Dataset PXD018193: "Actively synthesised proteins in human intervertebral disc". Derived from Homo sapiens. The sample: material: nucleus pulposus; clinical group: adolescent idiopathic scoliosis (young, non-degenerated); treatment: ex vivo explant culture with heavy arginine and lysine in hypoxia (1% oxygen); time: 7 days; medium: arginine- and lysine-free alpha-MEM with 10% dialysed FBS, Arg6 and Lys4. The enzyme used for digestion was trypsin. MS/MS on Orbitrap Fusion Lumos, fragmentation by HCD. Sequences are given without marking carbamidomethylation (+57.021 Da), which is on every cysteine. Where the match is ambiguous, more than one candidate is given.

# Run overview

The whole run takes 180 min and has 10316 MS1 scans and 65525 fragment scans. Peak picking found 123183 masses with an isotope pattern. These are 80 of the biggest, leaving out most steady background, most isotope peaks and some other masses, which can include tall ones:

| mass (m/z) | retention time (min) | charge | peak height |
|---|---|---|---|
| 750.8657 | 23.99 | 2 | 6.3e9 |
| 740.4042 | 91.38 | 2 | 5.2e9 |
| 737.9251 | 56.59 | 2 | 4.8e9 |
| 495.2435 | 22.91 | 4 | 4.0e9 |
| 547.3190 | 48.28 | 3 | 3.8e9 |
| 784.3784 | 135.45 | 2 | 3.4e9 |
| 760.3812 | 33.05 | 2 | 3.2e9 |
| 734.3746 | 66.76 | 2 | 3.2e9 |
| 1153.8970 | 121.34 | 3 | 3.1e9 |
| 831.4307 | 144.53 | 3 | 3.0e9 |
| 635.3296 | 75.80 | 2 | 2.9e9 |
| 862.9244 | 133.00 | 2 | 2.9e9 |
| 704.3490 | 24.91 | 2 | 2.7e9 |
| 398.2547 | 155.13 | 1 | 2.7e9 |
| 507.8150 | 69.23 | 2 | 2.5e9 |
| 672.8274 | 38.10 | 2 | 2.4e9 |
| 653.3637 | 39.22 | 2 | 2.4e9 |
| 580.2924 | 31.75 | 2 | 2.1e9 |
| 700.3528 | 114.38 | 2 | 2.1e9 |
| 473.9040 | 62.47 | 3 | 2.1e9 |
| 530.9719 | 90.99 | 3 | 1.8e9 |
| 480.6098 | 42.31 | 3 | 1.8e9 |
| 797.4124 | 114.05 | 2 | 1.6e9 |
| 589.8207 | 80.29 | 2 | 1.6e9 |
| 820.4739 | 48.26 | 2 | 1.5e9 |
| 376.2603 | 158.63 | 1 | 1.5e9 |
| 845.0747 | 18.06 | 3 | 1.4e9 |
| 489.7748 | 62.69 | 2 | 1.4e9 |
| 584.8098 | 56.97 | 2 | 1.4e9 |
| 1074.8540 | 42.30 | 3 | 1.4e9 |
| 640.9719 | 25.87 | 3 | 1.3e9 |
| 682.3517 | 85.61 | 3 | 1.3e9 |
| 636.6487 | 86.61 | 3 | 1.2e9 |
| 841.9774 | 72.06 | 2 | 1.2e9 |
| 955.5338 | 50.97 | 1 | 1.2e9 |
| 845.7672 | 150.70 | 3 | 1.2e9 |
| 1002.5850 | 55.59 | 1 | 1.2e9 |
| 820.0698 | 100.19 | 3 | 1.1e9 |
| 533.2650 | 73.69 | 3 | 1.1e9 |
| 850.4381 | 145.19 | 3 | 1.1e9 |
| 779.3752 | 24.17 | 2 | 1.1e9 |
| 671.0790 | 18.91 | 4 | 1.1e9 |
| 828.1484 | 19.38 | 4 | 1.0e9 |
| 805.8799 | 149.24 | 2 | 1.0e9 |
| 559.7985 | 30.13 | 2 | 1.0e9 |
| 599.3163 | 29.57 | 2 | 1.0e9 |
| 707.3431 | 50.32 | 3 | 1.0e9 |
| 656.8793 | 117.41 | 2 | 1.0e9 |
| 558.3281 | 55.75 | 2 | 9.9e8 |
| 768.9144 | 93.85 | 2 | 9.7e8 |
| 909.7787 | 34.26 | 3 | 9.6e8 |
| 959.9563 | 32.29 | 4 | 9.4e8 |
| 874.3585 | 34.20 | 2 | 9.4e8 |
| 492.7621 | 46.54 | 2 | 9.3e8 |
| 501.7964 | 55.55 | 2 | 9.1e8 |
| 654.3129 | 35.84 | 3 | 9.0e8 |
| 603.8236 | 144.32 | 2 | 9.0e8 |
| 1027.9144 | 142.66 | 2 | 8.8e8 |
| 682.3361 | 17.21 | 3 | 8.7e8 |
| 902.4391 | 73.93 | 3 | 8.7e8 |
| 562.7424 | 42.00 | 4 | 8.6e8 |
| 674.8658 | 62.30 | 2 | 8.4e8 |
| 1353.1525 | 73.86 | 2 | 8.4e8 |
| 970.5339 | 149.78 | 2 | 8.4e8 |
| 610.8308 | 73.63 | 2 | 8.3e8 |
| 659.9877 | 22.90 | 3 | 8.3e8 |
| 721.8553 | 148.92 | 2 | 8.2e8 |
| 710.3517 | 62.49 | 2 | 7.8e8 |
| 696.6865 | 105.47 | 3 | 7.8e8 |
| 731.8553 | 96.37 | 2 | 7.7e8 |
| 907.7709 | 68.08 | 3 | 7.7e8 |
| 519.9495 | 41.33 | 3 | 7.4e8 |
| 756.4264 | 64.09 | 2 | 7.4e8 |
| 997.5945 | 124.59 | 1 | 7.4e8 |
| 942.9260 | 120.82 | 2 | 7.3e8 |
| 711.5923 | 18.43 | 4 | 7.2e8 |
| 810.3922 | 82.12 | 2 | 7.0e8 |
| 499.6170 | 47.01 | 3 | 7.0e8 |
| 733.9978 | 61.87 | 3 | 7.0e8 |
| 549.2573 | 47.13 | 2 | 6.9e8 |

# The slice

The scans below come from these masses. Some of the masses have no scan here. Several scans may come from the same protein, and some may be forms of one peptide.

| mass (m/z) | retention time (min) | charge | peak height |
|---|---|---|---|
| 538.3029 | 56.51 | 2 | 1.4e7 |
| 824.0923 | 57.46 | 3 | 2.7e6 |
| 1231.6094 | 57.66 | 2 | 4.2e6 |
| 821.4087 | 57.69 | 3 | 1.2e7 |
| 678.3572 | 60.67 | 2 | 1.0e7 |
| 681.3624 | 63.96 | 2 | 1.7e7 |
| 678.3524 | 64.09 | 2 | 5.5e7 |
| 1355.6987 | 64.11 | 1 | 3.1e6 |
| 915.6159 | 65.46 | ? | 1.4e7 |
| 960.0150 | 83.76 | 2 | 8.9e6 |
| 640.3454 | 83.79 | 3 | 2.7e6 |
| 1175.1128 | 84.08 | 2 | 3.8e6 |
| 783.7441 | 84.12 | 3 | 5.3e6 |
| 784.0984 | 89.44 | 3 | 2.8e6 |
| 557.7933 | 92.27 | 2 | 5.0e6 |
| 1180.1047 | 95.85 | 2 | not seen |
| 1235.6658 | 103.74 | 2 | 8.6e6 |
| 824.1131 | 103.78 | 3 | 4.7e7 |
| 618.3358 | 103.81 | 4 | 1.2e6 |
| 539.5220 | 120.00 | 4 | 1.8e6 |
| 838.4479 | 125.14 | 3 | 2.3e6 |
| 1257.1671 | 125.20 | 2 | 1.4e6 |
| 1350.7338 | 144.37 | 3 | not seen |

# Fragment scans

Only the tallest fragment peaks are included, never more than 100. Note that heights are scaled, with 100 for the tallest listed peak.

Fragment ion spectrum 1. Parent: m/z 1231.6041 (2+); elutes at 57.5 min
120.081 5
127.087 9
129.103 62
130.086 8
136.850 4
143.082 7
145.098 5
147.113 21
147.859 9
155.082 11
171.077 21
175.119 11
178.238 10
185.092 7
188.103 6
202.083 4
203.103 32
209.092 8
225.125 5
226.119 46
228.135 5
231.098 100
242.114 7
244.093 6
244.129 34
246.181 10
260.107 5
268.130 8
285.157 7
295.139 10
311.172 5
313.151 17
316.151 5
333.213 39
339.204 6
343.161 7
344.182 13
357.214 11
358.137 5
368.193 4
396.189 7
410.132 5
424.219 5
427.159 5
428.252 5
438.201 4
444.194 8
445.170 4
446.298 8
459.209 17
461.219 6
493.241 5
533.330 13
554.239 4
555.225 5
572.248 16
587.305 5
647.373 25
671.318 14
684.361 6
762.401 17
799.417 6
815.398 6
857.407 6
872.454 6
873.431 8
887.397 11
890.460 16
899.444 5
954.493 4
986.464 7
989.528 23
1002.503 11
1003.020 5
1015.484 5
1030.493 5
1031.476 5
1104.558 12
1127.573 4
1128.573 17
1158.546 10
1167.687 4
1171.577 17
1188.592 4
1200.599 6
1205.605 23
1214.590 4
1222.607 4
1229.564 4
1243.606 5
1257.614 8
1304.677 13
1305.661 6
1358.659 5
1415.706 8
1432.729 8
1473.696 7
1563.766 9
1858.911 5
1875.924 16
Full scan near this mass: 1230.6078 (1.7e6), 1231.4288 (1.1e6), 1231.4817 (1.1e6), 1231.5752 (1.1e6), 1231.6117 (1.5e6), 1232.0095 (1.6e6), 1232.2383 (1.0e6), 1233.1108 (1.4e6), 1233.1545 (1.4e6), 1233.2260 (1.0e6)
Match: TEIDKPSQMQVTDVQDNSISVK [99%]
Protein: Fibronectin (FN1, P02751)
Peak assignments: 129.103 (y1-H2O), 130.086 (y1-NH3), 147.113 (y1), 185.092 (int. PS), 202.083 (int. NS), 203.103 (a2), 228.135 (int. QV), 231.098 (b2), 244.093 (int. QD), 244.129 (int. DK), 246.181 (y2), 260.107 (int. QM), 295.139 (int. PSQ-H2O), 313.151 (int. PSQ), 316.151 (int. VTD), 333.213 (y3), 343.161 (int. DVQ), 344.182 (b3), 357.214 (int. IDK), 358.137 (int. QDN), 444.194 (int. PSQM), 445.170 (int. QDNS), 446.298 (y4), 459.209 (b4), 533.330 (y5), 572.248 (int. PSQMQ), 587.305 (b5), 647.373 (y6), 671.318 (b12-NH3^2), 684.361 (b6), 762.401 (y7), 872.454 (y8-H2O), 873.431 (y8-NH3), 890.460 (y8), 899.444 (b8), 989.528 (y9), 1002.503 (y18^2), 1030.493 (b9), 1104.558 (y10), 1158.546 (b10), 1205.605 (y11), 1222.607 (prec-H2O^2), 1257.614 (b11), 1304.677 (y12), 1358.659 (b12), 1415.706 (y13-NH3), 1432.729 (y13), 1473.696 (b13), 1563.766 (y14), 1875.924 (y17)

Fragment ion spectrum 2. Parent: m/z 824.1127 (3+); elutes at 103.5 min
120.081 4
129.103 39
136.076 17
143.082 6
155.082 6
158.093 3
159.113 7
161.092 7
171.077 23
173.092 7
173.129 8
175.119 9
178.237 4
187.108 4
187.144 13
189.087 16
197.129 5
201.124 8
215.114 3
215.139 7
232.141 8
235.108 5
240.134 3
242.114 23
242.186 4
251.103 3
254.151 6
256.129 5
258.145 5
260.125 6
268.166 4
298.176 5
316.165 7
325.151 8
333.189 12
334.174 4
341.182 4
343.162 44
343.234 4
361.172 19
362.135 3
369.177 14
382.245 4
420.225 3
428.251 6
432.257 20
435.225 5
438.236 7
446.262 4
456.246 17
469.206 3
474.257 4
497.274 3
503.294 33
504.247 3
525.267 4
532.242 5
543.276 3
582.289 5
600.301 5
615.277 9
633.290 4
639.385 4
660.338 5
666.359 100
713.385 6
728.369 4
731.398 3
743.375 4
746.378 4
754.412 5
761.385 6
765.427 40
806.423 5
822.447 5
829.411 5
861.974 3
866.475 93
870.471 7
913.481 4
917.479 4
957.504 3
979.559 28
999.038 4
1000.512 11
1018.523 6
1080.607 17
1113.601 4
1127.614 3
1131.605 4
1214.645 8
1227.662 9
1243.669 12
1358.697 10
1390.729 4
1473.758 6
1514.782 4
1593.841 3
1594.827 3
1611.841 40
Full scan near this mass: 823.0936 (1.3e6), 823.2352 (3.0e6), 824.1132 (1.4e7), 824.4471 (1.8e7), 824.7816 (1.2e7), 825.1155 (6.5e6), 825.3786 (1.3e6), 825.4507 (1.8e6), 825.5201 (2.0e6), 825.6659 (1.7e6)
Match: STATISGLKPGVDYTITVYAVTGR [99%]
Protein: Fibronectin (FN1, P02751)
Peak assignments: 136.076 (immonium Y), 155.082 (int. PG), 158.093 (y1-NH3), 161.092 (a2), 171.077 (b2-H2O), 173.092 (int. TA), 173.129 (int. IS-CO), 175.119 (y1), 187.144 (int. TI-CO), 189.087 (b2), 197.129 (int. TI-H2O), 201.124 (int. IS), 215.114 (y2-NH3), 215.139 (int. TI), 232.141 (y2), 235.108 (int. YA), 240.134 (int. ISG-H2O), 242.114 (b3-H2O), 242.186 (int. LK), 254.151 (int. PGV), 258.145 (int. ISG), 260.125 (b3), 316.165 (y3-NH3), 333.189 (y3), 334.174 (int. VYA), 343.162 (b4-H2O), 361.172 (b4), 369.177 (int. PGVD), 382.245 (int. KPGV), 432.257 (y4), 435.225 (int. TVYA), 446.262 (a5), 456.246 (b5-H2O), 474.257 (b5), 503.294 (y5), 532.242 (int. PGVDY), 543.276 (b6-H2O), 600.301 (b7-H2O), 633.290 (int. PGVDYT), 666.359 (y6), 713.385 (b8-H2O), 731.398 (b8), 765.427 (y7), 806.423 (y15^2), 866.475 (y8), 870.471 (y16^2), 979.559 (y9), 999.038 (y19^2), 1080.607 (y10), 1227.662 (b13), 1243.669 (y11), 1358.697 (y12), 1390.729 (b14), 1473.758 (b15-H2O), 1514.782 (y14), 1593.841 (y15-H2O), 1594.827 (y15-NH3), 1611.841 (y15)

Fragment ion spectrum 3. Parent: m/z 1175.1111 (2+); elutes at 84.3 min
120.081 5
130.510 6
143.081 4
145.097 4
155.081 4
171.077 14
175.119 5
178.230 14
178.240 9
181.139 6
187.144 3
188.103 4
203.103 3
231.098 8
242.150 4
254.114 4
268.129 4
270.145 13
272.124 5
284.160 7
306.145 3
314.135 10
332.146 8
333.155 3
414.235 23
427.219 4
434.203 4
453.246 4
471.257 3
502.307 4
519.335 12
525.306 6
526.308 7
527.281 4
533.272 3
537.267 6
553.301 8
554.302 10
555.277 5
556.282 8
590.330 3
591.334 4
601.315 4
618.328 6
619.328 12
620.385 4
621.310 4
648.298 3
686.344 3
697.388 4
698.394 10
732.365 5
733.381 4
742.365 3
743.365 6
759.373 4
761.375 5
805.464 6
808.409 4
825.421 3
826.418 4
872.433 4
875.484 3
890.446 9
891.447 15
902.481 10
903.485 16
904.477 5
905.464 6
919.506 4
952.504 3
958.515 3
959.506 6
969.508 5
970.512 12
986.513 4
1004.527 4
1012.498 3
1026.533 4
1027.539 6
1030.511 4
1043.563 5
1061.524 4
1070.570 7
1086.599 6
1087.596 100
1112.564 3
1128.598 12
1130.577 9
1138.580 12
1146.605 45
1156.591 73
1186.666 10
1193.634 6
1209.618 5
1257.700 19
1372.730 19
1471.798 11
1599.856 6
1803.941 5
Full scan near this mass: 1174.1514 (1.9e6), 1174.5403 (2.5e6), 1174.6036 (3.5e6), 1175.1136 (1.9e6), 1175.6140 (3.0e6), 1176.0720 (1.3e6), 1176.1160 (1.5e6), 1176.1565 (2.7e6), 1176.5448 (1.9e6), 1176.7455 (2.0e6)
Match: TETITGFQVDAVPANGQTPIQR[+6.0201] [99%]
Protein: Fibronectin (FN1, P02751)
Peak assignments: 120.081 (immonium F), 181.139 (y1), 203.103 (a2), 231.098 (b2), 306.145 (int. TGF), 314.135 (b3-H2O), 332.146 (b3), 333.155 (int. GFQ), 427.219 (b4-H2O), 434.203 (int. TGFQ), 502.307 (y4-NH3), 519.335 (y4), 620.385 (y5), 805.464 (y7), 902.481 (y17^2), 919.506 (y8), 1070.570 (y10-NH3), 1087.596 (y10), 1186.666 (y11), 1257.700 (y12), 1372.730 (y13), 1471.798 (y14), 1599.856 (y15), 1803.941 (y17)

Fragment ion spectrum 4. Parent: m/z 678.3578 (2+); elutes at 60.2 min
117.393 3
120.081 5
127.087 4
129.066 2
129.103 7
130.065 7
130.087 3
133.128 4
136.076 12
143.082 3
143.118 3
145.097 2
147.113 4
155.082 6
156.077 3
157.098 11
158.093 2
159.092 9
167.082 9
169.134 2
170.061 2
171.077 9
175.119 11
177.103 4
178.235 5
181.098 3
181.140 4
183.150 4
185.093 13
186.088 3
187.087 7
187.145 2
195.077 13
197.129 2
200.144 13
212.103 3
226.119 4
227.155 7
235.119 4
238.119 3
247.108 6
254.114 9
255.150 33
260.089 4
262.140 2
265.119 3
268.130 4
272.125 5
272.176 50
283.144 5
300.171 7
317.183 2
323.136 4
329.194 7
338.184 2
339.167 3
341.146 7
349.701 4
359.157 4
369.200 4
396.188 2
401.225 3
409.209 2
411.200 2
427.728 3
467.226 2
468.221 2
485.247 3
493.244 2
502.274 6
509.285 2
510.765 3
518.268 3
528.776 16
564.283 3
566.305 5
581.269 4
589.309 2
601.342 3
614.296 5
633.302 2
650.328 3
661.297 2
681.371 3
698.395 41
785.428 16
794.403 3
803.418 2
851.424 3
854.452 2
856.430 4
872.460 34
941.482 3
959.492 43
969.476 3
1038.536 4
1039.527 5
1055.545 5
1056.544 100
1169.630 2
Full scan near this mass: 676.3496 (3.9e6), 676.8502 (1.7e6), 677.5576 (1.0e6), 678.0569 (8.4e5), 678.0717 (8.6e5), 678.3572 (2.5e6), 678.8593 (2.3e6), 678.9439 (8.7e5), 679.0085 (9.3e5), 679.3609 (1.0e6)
Match: WLPSSSPVTGYR[+6.0201] [99%]
Protein: Fibronectin (FN1, P02751)
Peak assignments: 136.076 (immonium Y), 157.098 (int. PS-CO), 159.092 (immonium W), 167.082 (int. PS-H2O), 169.134 (int. PV-CO), 181.140 (y1), 185.093 (int. PS), 197.129 (int. PV), 254.114 (int. PSS-H2O), 272.125 (int. PSS), 272.176 (a2), 300.171 (b2), 349.701 (y6^2), 359.157 (int. PSSS), 401.225 (y3), 427.728 (y8-H2O^2), 485.247 (y4-NH3), 502.274 (y4), 528.776 (y10^2), 601.342 (y5), 681.371 (y6-NH3), 698.395 (y6), 785.428 (y7), 854.452 (b8), 872.460 (y8), 941.482 (y9-H2O), 959.492 (y9), 1038.536 (y10-H2O), 1039.527 (y10-NH3), 1056.544 (y10), 1169.630 (y11)

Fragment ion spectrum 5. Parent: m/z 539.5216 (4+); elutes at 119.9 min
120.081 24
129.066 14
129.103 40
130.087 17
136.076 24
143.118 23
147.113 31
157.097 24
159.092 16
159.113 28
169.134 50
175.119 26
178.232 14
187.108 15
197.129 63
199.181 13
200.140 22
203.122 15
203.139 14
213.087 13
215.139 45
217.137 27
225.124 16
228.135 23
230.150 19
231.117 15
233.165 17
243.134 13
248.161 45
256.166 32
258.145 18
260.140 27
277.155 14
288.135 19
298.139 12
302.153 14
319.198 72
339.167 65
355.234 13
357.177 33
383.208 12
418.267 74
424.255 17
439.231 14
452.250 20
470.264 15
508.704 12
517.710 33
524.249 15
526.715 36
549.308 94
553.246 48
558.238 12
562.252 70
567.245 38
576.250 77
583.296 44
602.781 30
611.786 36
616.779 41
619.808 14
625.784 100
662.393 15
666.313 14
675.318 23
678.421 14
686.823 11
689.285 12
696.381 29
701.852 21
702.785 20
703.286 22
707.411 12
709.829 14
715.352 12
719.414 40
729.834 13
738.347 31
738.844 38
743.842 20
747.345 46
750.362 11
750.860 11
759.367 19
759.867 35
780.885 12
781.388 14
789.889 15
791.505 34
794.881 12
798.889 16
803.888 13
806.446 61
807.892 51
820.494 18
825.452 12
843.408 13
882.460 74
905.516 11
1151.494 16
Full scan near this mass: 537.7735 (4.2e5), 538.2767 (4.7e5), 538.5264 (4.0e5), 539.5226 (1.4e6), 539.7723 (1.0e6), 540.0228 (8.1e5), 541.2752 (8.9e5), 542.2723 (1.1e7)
Match: EINLAPDSSSVVVSGLMVATK with a calcium ion in place of two protons (+37.947 Da); the site is not settled [90%]
Protein: Fibronectin (FN1, P02751)
Peak assignments: 129.103 (y1-H2O), 130.087 (y1-NH3), 147.113 (y1), 215.139 (a2), 225.124 (b2-H2O), 230.150 (y2-H2O), 243.134 (b2), 248.161 (y2), 258.145 (int. SGL), 302.153 (int. GLM), 319.198 (y3), 339.167 (b3-H2O), 357.177 (b3), 418.267 (y4), 452.250 (b4-H2O), 470.264 (b4), 549.308 (y5), 662.393 (y6), 719.414 (y7), 750.362 (y15-H2O^2), 750.860 (y15-H2O^2 13C), 759.367 (y15^2), 798.889 (y16-H2O^2), 806.446 (y8), 807.892 (y16^2), 843.408 (y17^2), 905.516 (y9), 1151.494 (b11)

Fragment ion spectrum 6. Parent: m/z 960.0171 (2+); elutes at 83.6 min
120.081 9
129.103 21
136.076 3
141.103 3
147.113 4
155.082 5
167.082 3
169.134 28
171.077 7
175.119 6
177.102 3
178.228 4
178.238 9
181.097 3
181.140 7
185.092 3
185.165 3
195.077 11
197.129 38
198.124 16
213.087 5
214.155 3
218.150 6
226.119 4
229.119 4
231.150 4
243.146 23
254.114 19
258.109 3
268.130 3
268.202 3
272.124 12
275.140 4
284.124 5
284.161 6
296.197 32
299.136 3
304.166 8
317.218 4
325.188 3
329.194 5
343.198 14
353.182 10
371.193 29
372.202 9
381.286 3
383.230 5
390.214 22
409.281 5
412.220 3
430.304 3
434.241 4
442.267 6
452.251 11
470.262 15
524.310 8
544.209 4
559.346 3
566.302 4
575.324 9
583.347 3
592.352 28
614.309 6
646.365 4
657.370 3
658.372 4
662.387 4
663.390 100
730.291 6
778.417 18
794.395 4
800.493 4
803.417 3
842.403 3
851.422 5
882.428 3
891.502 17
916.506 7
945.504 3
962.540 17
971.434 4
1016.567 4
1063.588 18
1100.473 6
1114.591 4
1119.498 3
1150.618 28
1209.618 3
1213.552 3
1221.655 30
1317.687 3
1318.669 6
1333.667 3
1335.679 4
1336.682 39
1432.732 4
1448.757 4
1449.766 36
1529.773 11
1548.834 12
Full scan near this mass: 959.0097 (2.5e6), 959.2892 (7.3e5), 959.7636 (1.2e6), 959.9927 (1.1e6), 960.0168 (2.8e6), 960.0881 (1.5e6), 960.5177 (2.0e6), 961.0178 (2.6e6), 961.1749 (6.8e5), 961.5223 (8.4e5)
Match: SSPVVIDASTAIDAPSNLR[+6.0201] [98%]
Protein: Fibronectin (FN1, P02751)
Peak assignments: 167.082 (int. SP-H2O), 169.134 (int. PV-CO), 181.140 (y1), 185.092 (int. SP), 197.129 (int. PV), 229.119 (int. ID), 254.114 (b3-H2O), 272.124 (b3), 284.124 (int. DAP), 284.161 (int. SPV), 296.197 (int. PVV), 299.136 (int. PSN), 343.198 (a4), 353.182 (b4-H2O), 371.193 (b4), 383.230 (int. SPVV), 409.281 (int. PVVI), 412.220 (int. PSNL), 442.267 (a5), 452.251 (b5-H2O), 470.262 (b5), 524.310 (int. PVVID), 575.324 (y5-NH3), 583.347 (b6), 592.352 (y5), 646.365 (y6-NH3), 663.390 (y6), 778.417 (y7), 891.502 (y8), 916.506 (y18^2), 945.504 (y9-NH3), 962.540 (y9), 1063.588 (y10), 1150.618 (y11), 1221.655 (y12), 1318.669 (y13-H2O), 1336.682 (y13), 1432.732 (y14-NH3), 1449.766 (y14), 1548.834 (y15)

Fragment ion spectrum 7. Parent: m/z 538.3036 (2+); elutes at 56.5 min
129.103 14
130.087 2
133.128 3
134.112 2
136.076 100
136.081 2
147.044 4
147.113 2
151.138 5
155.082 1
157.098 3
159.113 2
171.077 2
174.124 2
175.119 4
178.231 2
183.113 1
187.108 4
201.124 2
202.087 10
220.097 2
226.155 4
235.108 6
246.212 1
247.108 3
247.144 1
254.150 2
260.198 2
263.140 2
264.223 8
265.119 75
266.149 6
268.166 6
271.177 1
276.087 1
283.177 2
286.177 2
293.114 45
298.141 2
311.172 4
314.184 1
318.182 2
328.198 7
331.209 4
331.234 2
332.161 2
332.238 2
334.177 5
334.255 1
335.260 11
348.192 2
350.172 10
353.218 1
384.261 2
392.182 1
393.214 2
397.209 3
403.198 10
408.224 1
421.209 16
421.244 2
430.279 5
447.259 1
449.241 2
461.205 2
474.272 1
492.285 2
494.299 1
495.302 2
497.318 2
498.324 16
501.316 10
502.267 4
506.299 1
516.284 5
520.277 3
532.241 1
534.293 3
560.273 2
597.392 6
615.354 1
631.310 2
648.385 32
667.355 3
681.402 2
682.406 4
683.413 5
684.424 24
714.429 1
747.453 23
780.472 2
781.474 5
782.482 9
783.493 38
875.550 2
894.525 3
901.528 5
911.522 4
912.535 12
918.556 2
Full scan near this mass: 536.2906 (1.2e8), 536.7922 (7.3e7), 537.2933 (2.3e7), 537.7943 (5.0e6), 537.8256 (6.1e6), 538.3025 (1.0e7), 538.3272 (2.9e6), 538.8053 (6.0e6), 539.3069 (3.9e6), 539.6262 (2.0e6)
Match: YEVSVYALK[+4.0251] [99%]
Protein: Fibronectin (FN1, P02751)
Peak assignments: 133.128 (y1-H2O), 134.112 (y1-NH3), 136.076 (immonium Y), 151.138 (y1), 159.113 (int. VS-CO), 187.108 (int. VS), 235.108 (int. YA), 246.212 (y2-H2O), 263.140 (int. VY), 264.223 (y2), 265.119 (a2), 268.166 (int. VSV-H2O), 286.177 (int. VSV), 293.114 (b2), 332.161 (int. SVY-H2O), 334.177 (int. VYA), 335.260 (y3), 348.192 (int. YAL), 350.172 (int. SVY), 392.182 (b3), 421.209 (int. SVYA), 447.259 (int. VYAL), 449.241 (int. VSVY), 461.205 (b4-H2O), 498.324 (y4), 560.273 (b5-H2O), 597.392 (y5), 684.424 (y6), 783.493 (y7), 894.525 (y8-H2O), 912.535 (y8)

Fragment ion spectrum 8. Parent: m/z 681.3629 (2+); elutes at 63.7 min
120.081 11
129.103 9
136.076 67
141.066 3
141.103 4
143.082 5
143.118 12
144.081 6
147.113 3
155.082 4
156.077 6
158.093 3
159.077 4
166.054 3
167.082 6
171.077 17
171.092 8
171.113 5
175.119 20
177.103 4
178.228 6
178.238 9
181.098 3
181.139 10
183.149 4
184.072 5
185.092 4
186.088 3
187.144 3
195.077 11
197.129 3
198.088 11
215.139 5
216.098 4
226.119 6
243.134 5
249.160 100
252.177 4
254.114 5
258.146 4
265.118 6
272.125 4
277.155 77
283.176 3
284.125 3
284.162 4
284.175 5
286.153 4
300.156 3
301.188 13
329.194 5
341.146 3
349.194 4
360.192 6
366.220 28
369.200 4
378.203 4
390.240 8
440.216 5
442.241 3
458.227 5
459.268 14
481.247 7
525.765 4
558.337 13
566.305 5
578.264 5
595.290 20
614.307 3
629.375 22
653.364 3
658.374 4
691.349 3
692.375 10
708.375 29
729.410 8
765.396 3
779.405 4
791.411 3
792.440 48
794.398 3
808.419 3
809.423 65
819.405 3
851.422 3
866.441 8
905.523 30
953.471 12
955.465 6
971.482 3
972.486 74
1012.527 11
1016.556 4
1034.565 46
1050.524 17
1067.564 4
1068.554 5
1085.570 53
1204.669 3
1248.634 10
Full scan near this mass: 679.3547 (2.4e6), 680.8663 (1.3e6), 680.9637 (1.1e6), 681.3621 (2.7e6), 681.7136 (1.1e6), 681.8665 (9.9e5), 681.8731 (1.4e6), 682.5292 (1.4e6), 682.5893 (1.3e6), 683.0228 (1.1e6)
Match: IYLYTLNDNAR[+6.0201] [99%]
Protein: Fibronectin (FN1, P02751)
Peak assignments: 136.076 (immonium Y), 158.093 (int. NA-CO), 181.139 (y1), 186.088 (int. NA), 187.144 (int. TL-CO), 197.129 (int. TL-H2O), 215.139 (int. TL), 249.160 (a2), 252.177 (y2), 265.118 (int. YT), 277.155 (b2), 349.194 (y3-NH3), 360.192 (int. LYT-H2O), 366.220 (y3), 378.203 (int. LYT), 390.240 (b3), 440.216 (int. YLY), 481.247 (y4), 578.264 (y5-NH3), 595.290 (y5), 691.349 (y6-NH3), 708.375 (y6), 791.411 (y7-H2O), 809.423 (y7), 955.465 (y8-NH3), 972.486 (y8), 1067.564 (y9-H2O), 1085.570 (y9), 1248.634 (y10)

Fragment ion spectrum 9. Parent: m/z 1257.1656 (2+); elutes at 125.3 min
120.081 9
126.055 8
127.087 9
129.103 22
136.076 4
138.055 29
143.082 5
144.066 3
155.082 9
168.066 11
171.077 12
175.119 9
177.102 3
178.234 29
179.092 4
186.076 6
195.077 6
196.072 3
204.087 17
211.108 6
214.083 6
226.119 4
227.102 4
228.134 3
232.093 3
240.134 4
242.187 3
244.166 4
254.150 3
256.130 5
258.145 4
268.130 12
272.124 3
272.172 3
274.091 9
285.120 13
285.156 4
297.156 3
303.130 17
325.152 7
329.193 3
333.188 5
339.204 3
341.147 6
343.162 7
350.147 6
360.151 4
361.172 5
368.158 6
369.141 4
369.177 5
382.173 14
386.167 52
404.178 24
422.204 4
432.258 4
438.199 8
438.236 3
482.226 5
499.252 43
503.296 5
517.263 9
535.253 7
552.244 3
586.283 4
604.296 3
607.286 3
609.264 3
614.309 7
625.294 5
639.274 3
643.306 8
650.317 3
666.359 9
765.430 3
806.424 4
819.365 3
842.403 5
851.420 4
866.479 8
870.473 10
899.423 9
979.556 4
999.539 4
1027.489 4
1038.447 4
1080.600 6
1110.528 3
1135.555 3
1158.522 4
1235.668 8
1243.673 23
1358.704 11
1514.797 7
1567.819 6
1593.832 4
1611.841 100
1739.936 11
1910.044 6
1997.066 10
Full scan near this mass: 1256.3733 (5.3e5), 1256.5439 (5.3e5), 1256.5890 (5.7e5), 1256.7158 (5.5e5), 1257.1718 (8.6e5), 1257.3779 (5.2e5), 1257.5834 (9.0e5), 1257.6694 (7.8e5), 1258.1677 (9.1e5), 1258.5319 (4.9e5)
Against scan 2, the neutral mass is about 43.00 Da heavier. Recurring here: that scan's y9, y10, y11, y12, y14, y15, y15^2 and y16^2. Shifted by that mass: scan 2's b2 to 232.093, b3 to 303.130, b4 to 404.178, b5 to 517.263.
Match: [+43.0058]-STATISGLKPGVDYTITVYAVTGR [90%]
Protein: Fibronectin (FN1, P02751)
Peak assignments: 127.087 (int. PG-CO), 136.076 (immonium Y), 155.082 (int. PG), 175.119 (y1), 214.083 (b2-H2O), 232.093 (b2), 240.134 (int. ISG-H2O), 242.187 (int. LK), 254.150 (int. PGV), 258.145 (int. ISG), 272.124 (int. GVD), 285.120 (b3-H2O), 303.130 (b3), 333.188 (y3), 369.177 (int. PGVD), 386.167 (b4-H2O), 404.178 (b4), 432.258 (y4), 499.252 (b5-H2O), 503.296 (y5), 517.263 (b5), 586.283 (b6-H2O), 604.296 (b6), 643.306 (b7-H2O), 666.359 (y6), 765.430 (y7), 806.424 (y15^2), 866.479 (y8), 870.473 (y16^2), 979.556 (y9), 1080.600 (y10), 1243.673 (y11), 1358.704 (y12), 1514.797 (y14), 1593.832 (y15-H2O), 1611.841 (y15), 1739.936 (y16), 1910.044 (y18), 1997.066 (y19)

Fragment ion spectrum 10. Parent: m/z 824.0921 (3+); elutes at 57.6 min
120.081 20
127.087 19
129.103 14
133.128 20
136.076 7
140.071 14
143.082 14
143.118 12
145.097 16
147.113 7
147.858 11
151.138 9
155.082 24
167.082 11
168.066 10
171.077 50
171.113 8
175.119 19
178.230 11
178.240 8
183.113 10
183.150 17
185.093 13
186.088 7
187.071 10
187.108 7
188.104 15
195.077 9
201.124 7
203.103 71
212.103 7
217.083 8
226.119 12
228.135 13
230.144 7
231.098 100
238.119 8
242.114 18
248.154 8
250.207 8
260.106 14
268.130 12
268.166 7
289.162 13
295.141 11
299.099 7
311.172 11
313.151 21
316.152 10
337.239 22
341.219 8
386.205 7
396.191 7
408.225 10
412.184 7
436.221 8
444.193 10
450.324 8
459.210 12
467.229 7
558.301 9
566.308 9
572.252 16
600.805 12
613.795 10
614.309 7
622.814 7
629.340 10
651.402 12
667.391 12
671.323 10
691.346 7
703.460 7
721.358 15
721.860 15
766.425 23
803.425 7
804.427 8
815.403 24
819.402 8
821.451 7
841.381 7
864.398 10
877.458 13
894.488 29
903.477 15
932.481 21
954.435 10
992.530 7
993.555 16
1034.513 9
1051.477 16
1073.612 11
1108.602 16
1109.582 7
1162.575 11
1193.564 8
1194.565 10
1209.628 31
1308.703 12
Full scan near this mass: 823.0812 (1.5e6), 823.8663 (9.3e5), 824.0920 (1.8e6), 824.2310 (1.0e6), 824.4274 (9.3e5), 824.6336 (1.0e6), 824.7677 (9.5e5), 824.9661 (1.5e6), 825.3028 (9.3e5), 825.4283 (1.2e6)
Match: TEIDK[+4.0251]PSQMQVTDVQDNSISVK[+4.0251] [99%]
Protein: Fibronectin (FN1, P02751)
Peak assignments: 133.128 (y1-H2O), 151.138 (y1), 203.103 (a2), 231.098 (b2), 250.207 (y2), 295.141 (int. PSQ-H2O), 313.151 (int. PSQ), 316.152 (int. VTD), 337.239 (y3), 444.193 (int. PSQM), 450.324 (y4), 459.210 (b4), 572.252 (int. PSQMQ), 622.814 (b11-NH3^2), 651.402 (y6), 671.323 (int. PSQMQV), 766.425 (y7), 877.458 (y8-NH3), 894.488 (y8), 903.477 (b8), 993.555 (y9), 1034.513 (b9), 1162.575 (b10), 1209.628 (y11), 1308.703 (y12)

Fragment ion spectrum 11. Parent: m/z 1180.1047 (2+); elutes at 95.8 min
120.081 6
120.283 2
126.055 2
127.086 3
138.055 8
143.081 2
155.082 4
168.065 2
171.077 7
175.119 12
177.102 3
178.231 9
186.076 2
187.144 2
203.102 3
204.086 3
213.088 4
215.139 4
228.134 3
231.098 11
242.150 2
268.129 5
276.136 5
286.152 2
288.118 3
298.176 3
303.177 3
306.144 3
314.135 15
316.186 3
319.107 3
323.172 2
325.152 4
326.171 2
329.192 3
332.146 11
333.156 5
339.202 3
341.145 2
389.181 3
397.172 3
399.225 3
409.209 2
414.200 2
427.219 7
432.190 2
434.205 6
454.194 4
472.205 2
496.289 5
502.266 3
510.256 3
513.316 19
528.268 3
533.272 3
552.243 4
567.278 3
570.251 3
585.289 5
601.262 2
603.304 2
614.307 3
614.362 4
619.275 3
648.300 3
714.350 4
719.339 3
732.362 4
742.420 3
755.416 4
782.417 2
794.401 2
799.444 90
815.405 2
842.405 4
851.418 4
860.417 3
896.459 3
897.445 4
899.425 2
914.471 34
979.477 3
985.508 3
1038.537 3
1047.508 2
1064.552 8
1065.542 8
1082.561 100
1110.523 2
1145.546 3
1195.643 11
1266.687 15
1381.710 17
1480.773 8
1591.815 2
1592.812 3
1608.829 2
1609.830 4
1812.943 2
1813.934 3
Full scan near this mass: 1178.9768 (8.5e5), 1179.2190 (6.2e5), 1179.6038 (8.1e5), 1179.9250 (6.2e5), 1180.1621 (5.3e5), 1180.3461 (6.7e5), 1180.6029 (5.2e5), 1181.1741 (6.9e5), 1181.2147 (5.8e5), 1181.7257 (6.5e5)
Match: TETITGFQVDAVP[+15.9949]ANGQTPIQR [50%]
Protein: Fibronectin (FN1, P02751), if the peptide is right
Peak assignments: 120.081 (immonium F), 175.119 (y1), 203.102 (a2), 213.088 (b2-H2O), 231.098 (b2), 286.152 (y2-NH3), 298.176 (int. TIT-H2O), 303.177 (y2), 306.144 (int. TGF), 314.135 (b3-H2O), 316.186 (int. TIT), 332.146 (b3), 333.156 (int. GFQ), 339.202 (int. PIQ), 414.200 (int. QVDA), 427.219 (b4-H2O), 434.205 (int. TGFQ), 496.289 (y4-NH3), 513.316 (y4), 528.268 (b5-H2O), 585.289 (b6-H2O), 603.304 (b6), 614.362 (y5), 732.362 (b7-H2O), 742.420 (y6), 782.417 (y7-NH3), 799.444 (y7), 860.417 (b8-H2O), 896.459 (y8-NH3), 1145.546 (b11-H2O), 1591.815 (y15-H2O), 1592.812 (y15-NH3), 1609.830 (y15), 1813.934 (y17)

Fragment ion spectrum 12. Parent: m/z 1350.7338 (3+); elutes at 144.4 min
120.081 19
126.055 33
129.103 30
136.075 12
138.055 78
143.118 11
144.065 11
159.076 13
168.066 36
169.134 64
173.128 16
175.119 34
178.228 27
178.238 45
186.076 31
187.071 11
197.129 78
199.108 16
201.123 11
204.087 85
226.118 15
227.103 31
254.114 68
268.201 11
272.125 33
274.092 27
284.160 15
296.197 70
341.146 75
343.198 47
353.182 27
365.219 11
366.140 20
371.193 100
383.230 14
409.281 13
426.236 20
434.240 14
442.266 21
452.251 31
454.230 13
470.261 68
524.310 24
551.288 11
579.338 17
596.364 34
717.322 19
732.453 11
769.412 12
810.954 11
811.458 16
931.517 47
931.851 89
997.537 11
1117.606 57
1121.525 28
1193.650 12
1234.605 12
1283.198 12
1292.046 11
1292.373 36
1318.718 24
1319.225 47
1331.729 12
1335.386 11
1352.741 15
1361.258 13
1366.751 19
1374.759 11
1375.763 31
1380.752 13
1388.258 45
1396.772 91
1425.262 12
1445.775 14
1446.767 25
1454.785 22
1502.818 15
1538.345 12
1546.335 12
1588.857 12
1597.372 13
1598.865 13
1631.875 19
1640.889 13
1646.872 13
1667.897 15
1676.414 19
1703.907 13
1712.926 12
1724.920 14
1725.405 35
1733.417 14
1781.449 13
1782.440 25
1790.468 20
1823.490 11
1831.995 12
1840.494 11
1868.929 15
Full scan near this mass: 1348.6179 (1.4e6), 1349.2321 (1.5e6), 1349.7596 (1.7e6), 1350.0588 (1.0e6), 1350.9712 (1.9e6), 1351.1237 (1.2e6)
Match: SSPVVIDASTAIDAPSNLRFLATTPNSLLVSWQPPRAR as its M+2 isotope [90%]
Protein: Fibronectin (FN1, P02751)
Peak assignments: 120.081 (immonium F), 175.119 (y1), 254.114 (b3-H2O), 272.125 (b3), 284.160 (int. SPV), 296.197 (int. PVV), 343.198 (a4), 353.182 (b4-H2O), 371.193 (b4), 383.230 (int. SPVV), 409.281 (int. PVVI), 442.266 (a5), 452.251 (b5-H2O), 470.261 (b5), 524.310 (int. PVVID), 579.338 (y5-NH3), 596.364 (y5), 769.412 (b8), 810.954 (y14^2), 811.458 (y14^2 13C), 997.537 (y8), 1292.046 (y36^3), 1292.373 (y36^3 13C), 1352.741 (y24-NH3^2), 1361.258 (y24^2), 1388.258 (y25-NH3^2), 1396.772 (y25^2), 1445.775 (y26-NH3^2), 1546.335 (y28^2), 1631.875 (y30-NH3^2), 1724.920 (y32-NH3^2), 1733.417 (y32^2), 1781.449 (y33-NH3^2)

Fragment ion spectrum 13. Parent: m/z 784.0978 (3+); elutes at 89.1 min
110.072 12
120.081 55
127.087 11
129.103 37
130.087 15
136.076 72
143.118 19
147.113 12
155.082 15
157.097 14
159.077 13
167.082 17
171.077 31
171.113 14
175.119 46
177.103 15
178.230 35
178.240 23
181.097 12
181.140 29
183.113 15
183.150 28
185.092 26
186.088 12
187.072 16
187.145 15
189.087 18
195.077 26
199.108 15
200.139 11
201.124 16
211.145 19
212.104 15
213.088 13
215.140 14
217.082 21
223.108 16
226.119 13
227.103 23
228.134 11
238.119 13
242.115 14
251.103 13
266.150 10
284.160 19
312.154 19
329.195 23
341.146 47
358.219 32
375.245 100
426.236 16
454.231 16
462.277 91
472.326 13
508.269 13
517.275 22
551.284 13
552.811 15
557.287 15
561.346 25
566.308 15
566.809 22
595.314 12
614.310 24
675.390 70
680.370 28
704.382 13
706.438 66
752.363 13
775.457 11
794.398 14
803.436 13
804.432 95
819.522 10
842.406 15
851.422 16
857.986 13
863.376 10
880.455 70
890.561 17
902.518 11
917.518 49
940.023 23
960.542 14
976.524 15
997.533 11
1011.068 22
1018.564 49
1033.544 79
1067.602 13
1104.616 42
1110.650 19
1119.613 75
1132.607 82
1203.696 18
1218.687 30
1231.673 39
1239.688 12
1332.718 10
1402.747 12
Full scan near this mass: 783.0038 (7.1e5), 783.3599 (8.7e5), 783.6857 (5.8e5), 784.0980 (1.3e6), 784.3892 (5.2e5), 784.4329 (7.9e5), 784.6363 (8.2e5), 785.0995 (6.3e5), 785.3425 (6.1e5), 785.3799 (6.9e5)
Match: DTLTSR[+6.0201]PAQGVVTTLENVSPPR[+6.0201] [99%]
Protein: Fibronectin (FN1, P02751)
Peak assignments: 129.103 (int. GV-CO), 157.097 (int. GV), 167.082 (int. SP-H2O), 181.140 (y1), 183.113 (int. VT-H2O), 185.092 (int. SP), 186.088 (int. QG), 187.145 (int. TL-CO), 189.087 (a2), 201.124 (int. VT), 215.140 (int. TL), 217.082 (b2), 266.150 (int. VSP-H2O), 284.160 (int. VSP), 312.154 (b3-H2O), 329.195 (y6-H2O^2), 358.219 (y3-NH3), 375.245 (y3), 462.277 (y4), 508.269 (b10-H2O^2), 517.275 (b10^2), 561.346 (y5), 566.809 (b11^2), 675.390 (y6), 680.370 (b6), 804.432 (y7), 917.518 (y8), 960.542 (y18^2), 976.524 (b9), 1011.068 (y19^2), 1018.564 (y9), 1033.544 (b10), 1067.602 (y20^2), 1104.616 (a11), 1119.613 (y10), 1132.607 (b11), 1218.687 (y11), 1231.673 (b12), 1332.718 (b13)

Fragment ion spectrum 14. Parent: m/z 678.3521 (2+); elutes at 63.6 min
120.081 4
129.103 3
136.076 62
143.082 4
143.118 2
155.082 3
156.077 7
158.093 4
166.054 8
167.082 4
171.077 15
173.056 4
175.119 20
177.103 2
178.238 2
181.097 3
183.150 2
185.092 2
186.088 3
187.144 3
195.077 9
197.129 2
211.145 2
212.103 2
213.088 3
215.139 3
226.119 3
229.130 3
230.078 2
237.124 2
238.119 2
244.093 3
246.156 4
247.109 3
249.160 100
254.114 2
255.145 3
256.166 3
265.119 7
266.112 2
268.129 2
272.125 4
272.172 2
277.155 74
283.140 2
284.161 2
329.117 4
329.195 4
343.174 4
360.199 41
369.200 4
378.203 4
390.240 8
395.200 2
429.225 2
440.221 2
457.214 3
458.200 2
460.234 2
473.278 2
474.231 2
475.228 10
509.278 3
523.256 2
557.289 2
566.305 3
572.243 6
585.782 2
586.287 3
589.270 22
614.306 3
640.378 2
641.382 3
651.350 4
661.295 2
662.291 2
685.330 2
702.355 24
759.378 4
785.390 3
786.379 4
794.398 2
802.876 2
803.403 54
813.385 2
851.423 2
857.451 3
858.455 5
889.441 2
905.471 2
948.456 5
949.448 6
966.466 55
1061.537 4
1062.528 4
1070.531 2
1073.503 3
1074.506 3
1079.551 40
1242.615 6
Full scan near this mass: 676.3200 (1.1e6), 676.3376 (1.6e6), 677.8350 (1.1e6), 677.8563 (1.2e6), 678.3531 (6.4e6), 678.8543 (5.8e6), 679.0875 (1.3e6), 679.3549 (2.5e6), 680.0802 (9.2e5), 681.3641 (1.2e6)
Against scan 8, the neutral mass is about 6.02 Da lighter. Recurring here: that scan's b2 and b3. Shifted by that mass: scan 8's y1 to 175.119, y2 to 246.156, y3 to 360.199, y4 to 475.228, y5 to 589.270.
Match: IYLYTLNDNAR [99%]
Protein: Fibronectin (FN1, P02751)
Peak assignments: 136.076 (immonium Y), 158.093 (y1-NH3), 175.119 (y1), 186.088 (int. NA), 187.144 (int. TL-CO), 197.129 (int. TL-H2O), 215.139 (int. TL), 229.130 (y2-NH3), 230.078 (int. ND), 237.124 (int. YT-CO), 246.156 (y2), 247.109 (int. YT-H2O), 249.160 (a2), 265.119 (int. YT), 277.155 (b2), 343.174 (y3-NH3), 360.199 (y3), 378.203 (int. LYT), 390.240 (b3), 440.221 (int. YLY), 457.214 (y4-H2O), 458.200 (y4-NH3), 475.228 (y4), 572.243 (y5-NH3), 589.270 (y5), 685.330 (y6-NH3), 702.355 (y6), 785.390 (y7-H2O), 786.379 (y7-NH3), 803.403 (y7), 948.456 (y8-H2O), 949.448 (y8-NH3), 966.466 (y8), 1061.537 (y9-H2O), 1062.528 (y9-NH3), 1079.551 (y9), 1242.615 (y10)

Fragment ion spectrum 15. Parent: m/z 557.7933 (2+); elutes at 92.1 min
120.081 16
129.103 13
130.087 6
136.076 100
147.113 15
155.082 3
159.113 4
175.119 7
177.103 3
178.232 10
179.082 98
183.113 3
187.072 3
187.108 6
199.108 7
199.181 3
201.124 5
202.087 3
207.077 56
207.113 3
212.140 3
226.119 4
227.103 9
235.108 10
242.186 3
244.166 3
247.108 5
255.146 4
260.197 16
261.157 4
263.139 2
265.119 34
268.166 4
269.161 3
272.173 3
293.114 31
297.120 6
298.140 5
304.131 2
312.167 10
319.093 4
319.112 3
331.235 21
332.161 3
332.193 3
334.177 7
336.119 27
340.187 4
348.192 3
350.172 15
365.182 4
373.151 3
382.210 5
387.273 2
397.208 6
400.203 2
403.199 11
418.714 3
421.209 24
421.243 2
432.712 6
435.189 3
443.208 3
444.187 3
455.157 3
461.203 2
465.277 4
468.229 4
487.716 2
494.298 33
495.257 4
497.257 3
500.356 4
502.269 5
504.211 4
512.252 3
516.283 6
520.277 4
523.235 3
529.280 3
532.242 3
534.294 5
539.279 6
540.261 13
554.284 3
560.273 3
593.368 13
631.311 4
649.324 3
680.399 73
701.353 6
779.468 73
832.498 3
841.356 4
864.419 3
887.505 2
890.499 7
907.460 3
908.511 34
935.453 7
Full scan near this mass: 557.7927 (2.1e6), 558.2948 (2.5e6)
Match: [+43.0058]-YEVSVYALK [85%]
Protein: Fibronectin (FN1, P02751)
Peak assignments: 129.103 (y1-H2O), 130.087 (y1-NH3), 136.076 (immonium Y), 147.113 (y1), 159.113 (int. VS-CO), 179.082 (a1), 187.108 (int. VS), 207.077 (b1), 207.113 (int. YA-CO), 235.108 (int. YA), 242.186 (y2-H2O), 260.197 (y2), 263.139 (int. VY), 331.235 (y3), 332.161 (int. SVY-H2O), 332.193 (y6-NH3^2), 334.177 (int. VYA), 336.119 (b2), 348.192 (int. YAL), 350.172 (int. SVY), 421.209 (int. SVYA), 435.189 (b3), 494.298 (y4), 504.211 (b4-H2O), 593.368 (y5), 680.399 (y6), 779.468 (y7), 890.499 (y8-H2O), 908.511 (y8)

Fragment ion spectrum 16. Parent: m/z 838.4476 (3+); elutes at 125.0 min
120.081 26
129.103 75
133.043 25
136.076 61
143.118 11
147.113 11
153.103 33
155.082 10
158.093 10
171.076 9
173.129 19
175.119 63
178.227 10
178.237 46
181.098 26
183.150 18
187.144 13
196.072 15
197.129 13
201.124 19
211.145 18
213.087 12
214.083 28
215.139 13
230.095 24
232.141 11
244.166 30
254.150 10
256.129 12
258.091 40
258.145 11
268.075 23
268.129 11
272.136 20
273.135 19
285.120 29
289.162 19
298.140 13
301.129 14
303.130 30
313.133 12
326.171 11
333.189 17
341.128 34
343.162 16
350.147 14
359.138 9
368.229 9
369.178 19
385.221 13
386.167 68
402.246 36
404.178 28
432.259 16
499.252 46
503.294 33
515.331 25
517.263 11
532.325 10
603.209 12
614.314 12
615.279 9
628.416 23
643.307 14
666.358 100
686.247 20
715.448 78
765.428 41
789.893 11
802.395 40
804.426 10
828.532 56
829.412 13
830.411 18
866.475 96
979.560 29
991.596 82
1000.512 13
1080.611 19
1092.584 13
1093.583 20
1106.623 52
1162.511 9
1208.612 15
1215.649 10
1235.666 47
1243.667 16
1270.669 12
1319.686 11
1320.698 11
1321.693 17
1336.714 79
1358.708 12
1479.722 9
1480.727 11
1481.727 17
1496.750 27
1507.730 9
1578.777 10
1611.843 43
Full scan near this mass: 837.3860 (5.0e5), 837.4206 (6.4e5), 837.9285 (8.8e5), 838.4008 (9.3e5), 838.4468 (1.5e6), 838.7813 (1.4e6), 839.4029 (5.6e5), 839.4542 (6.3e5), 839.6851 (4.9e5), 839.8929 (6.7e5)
The same neutral mass as scan 9, at another charge and at about the same time. The peaks in common include scan 9's y6, y7, y8, y9, y10, y11, y12 and y15.
Match: [+43.0058]-STATISGLKPGVDYTITVYAVTGR [90%]
Protein: Fibronectin (FN1, P02751)
Peak assignments: 136.076 (immonium Y), 158.093 (y1-NH3), 175.119 (y1), 214.083 (b2-H2O), 232.141 (y2), 254.150 (int. PGV), 258.145 (int. ISG), 285.120 (b3-H2O), 303.130 (b3), 333.189 (y3), 369.178 (int. PGVD), 386.167 (b4-H2O), 404.178 (b4), 432.259 (y4), 499.252 (b5-H2O), 503.294 (y5), 517.263 (b5), 643.307 (b7-H2O), 666.358 (y6), 765.428 (y7), 866.475 (y8), 979.560 (y9), 1080.611 (y10), 1243.667 (y11), 1270.669 (b13), 1358.708 (y12), 1611.843 (y15)

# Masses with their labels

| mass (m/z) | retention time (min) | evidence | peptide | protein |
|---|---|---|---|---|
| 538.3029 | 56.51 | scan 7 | YEVSVYALK[+4.0251] | FN1 |
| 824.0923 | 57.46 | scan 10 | TEIDK[+4.0251]PSQMQVTDVQDNSISVK[+4.0251] | FN1 |
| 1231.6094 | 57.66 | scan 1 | TEIDKPSQMQVTDVQDNSISVK | FN1 |
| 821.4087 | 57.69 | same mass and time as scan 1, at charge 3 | TEIDKPSQMQVTDVQDNSISVK | FN1 |
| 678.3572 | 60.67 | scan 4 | WLPSSSPVTGYR[+6.0201] | FN1 |
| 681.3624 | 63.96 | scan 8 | IYLYTLNDNAR[+6.0201] | FN1 |
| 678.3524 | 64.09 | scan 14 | IYLYTLNDNAR | FN1 |
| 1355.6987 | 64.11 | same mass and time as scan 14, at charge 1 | IYLYTLNDNAR | FN1 |
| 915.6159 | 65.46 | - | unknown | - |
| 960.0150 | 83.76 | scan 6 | SSPVVIDASTAIDAPSNLR[+6.0201] | FN1 |
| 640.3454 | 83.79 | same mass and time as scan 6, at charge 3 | SSPVVIDASTAIDAPSNLR[+6.0201] | FN1 |
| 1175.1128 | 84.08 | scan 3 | TETITGFQVDAVPANGQTPIQR[+6.0201] | FN1 |
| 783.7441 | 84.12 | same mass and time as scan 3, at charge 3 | TETITGFQVDAVPANGQTPIQR[+6.0201] | FN1 |
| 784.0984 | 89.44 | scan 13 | DTLTSR[+6.0201]PAQGVVTTLENVSPPR[+6.0201] | FN1 |
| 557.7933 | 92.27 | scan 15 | [+43.0058]-YEVSVYALK | FN1 |
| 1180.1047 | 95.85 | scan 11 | TETITGFQVDAVP[+15.9949]ANGQTPIQR (only a guess) | FN1, if the peptide is right |
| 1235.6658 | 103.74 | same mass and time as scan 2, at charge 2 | STATISGLKPGVDYTITVYAVTGR | FN1 |
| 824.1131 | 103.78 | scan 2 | STATISGLKPGVDYTITVYAVTGR | FN1 |
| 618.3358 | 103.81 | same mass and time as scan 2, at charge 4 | STATISGLKPGVDYTITVYAVTGR | FN1 |
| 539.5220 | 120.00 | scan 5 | EINLAPDSSSVVVSGLMVATK + a calcium ion in place of two protons (+37.947 Da) (site open) | FN1 |
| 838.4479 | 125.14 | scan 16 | [+43.0058]-STATISGLKPGVDYTITVYAVTGR | FN1 |
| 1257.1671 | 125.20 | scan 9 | [+43.0058]-STATISGLKPGVDYTITVYAVTGR | FN1 |
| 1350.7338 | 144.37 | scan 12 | SSPVVIDASTAIDAPSNLRFLATTPNSLLVSWQPPRAR as its M+2 isotope | FN1 |

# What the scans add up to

- Scans 1, 2, 3, 4, 5, 6, 7, 8, 9, 10, 12, 13, 14, 15 and 16: 10 peptides of Fibronectin (FN1, P02751). These scans cover residues 1592-1615, 1631-1664, 1858-1909, 1929-1950 and 1972-2020 of its 2477 residues. Scan 11 may belong here too.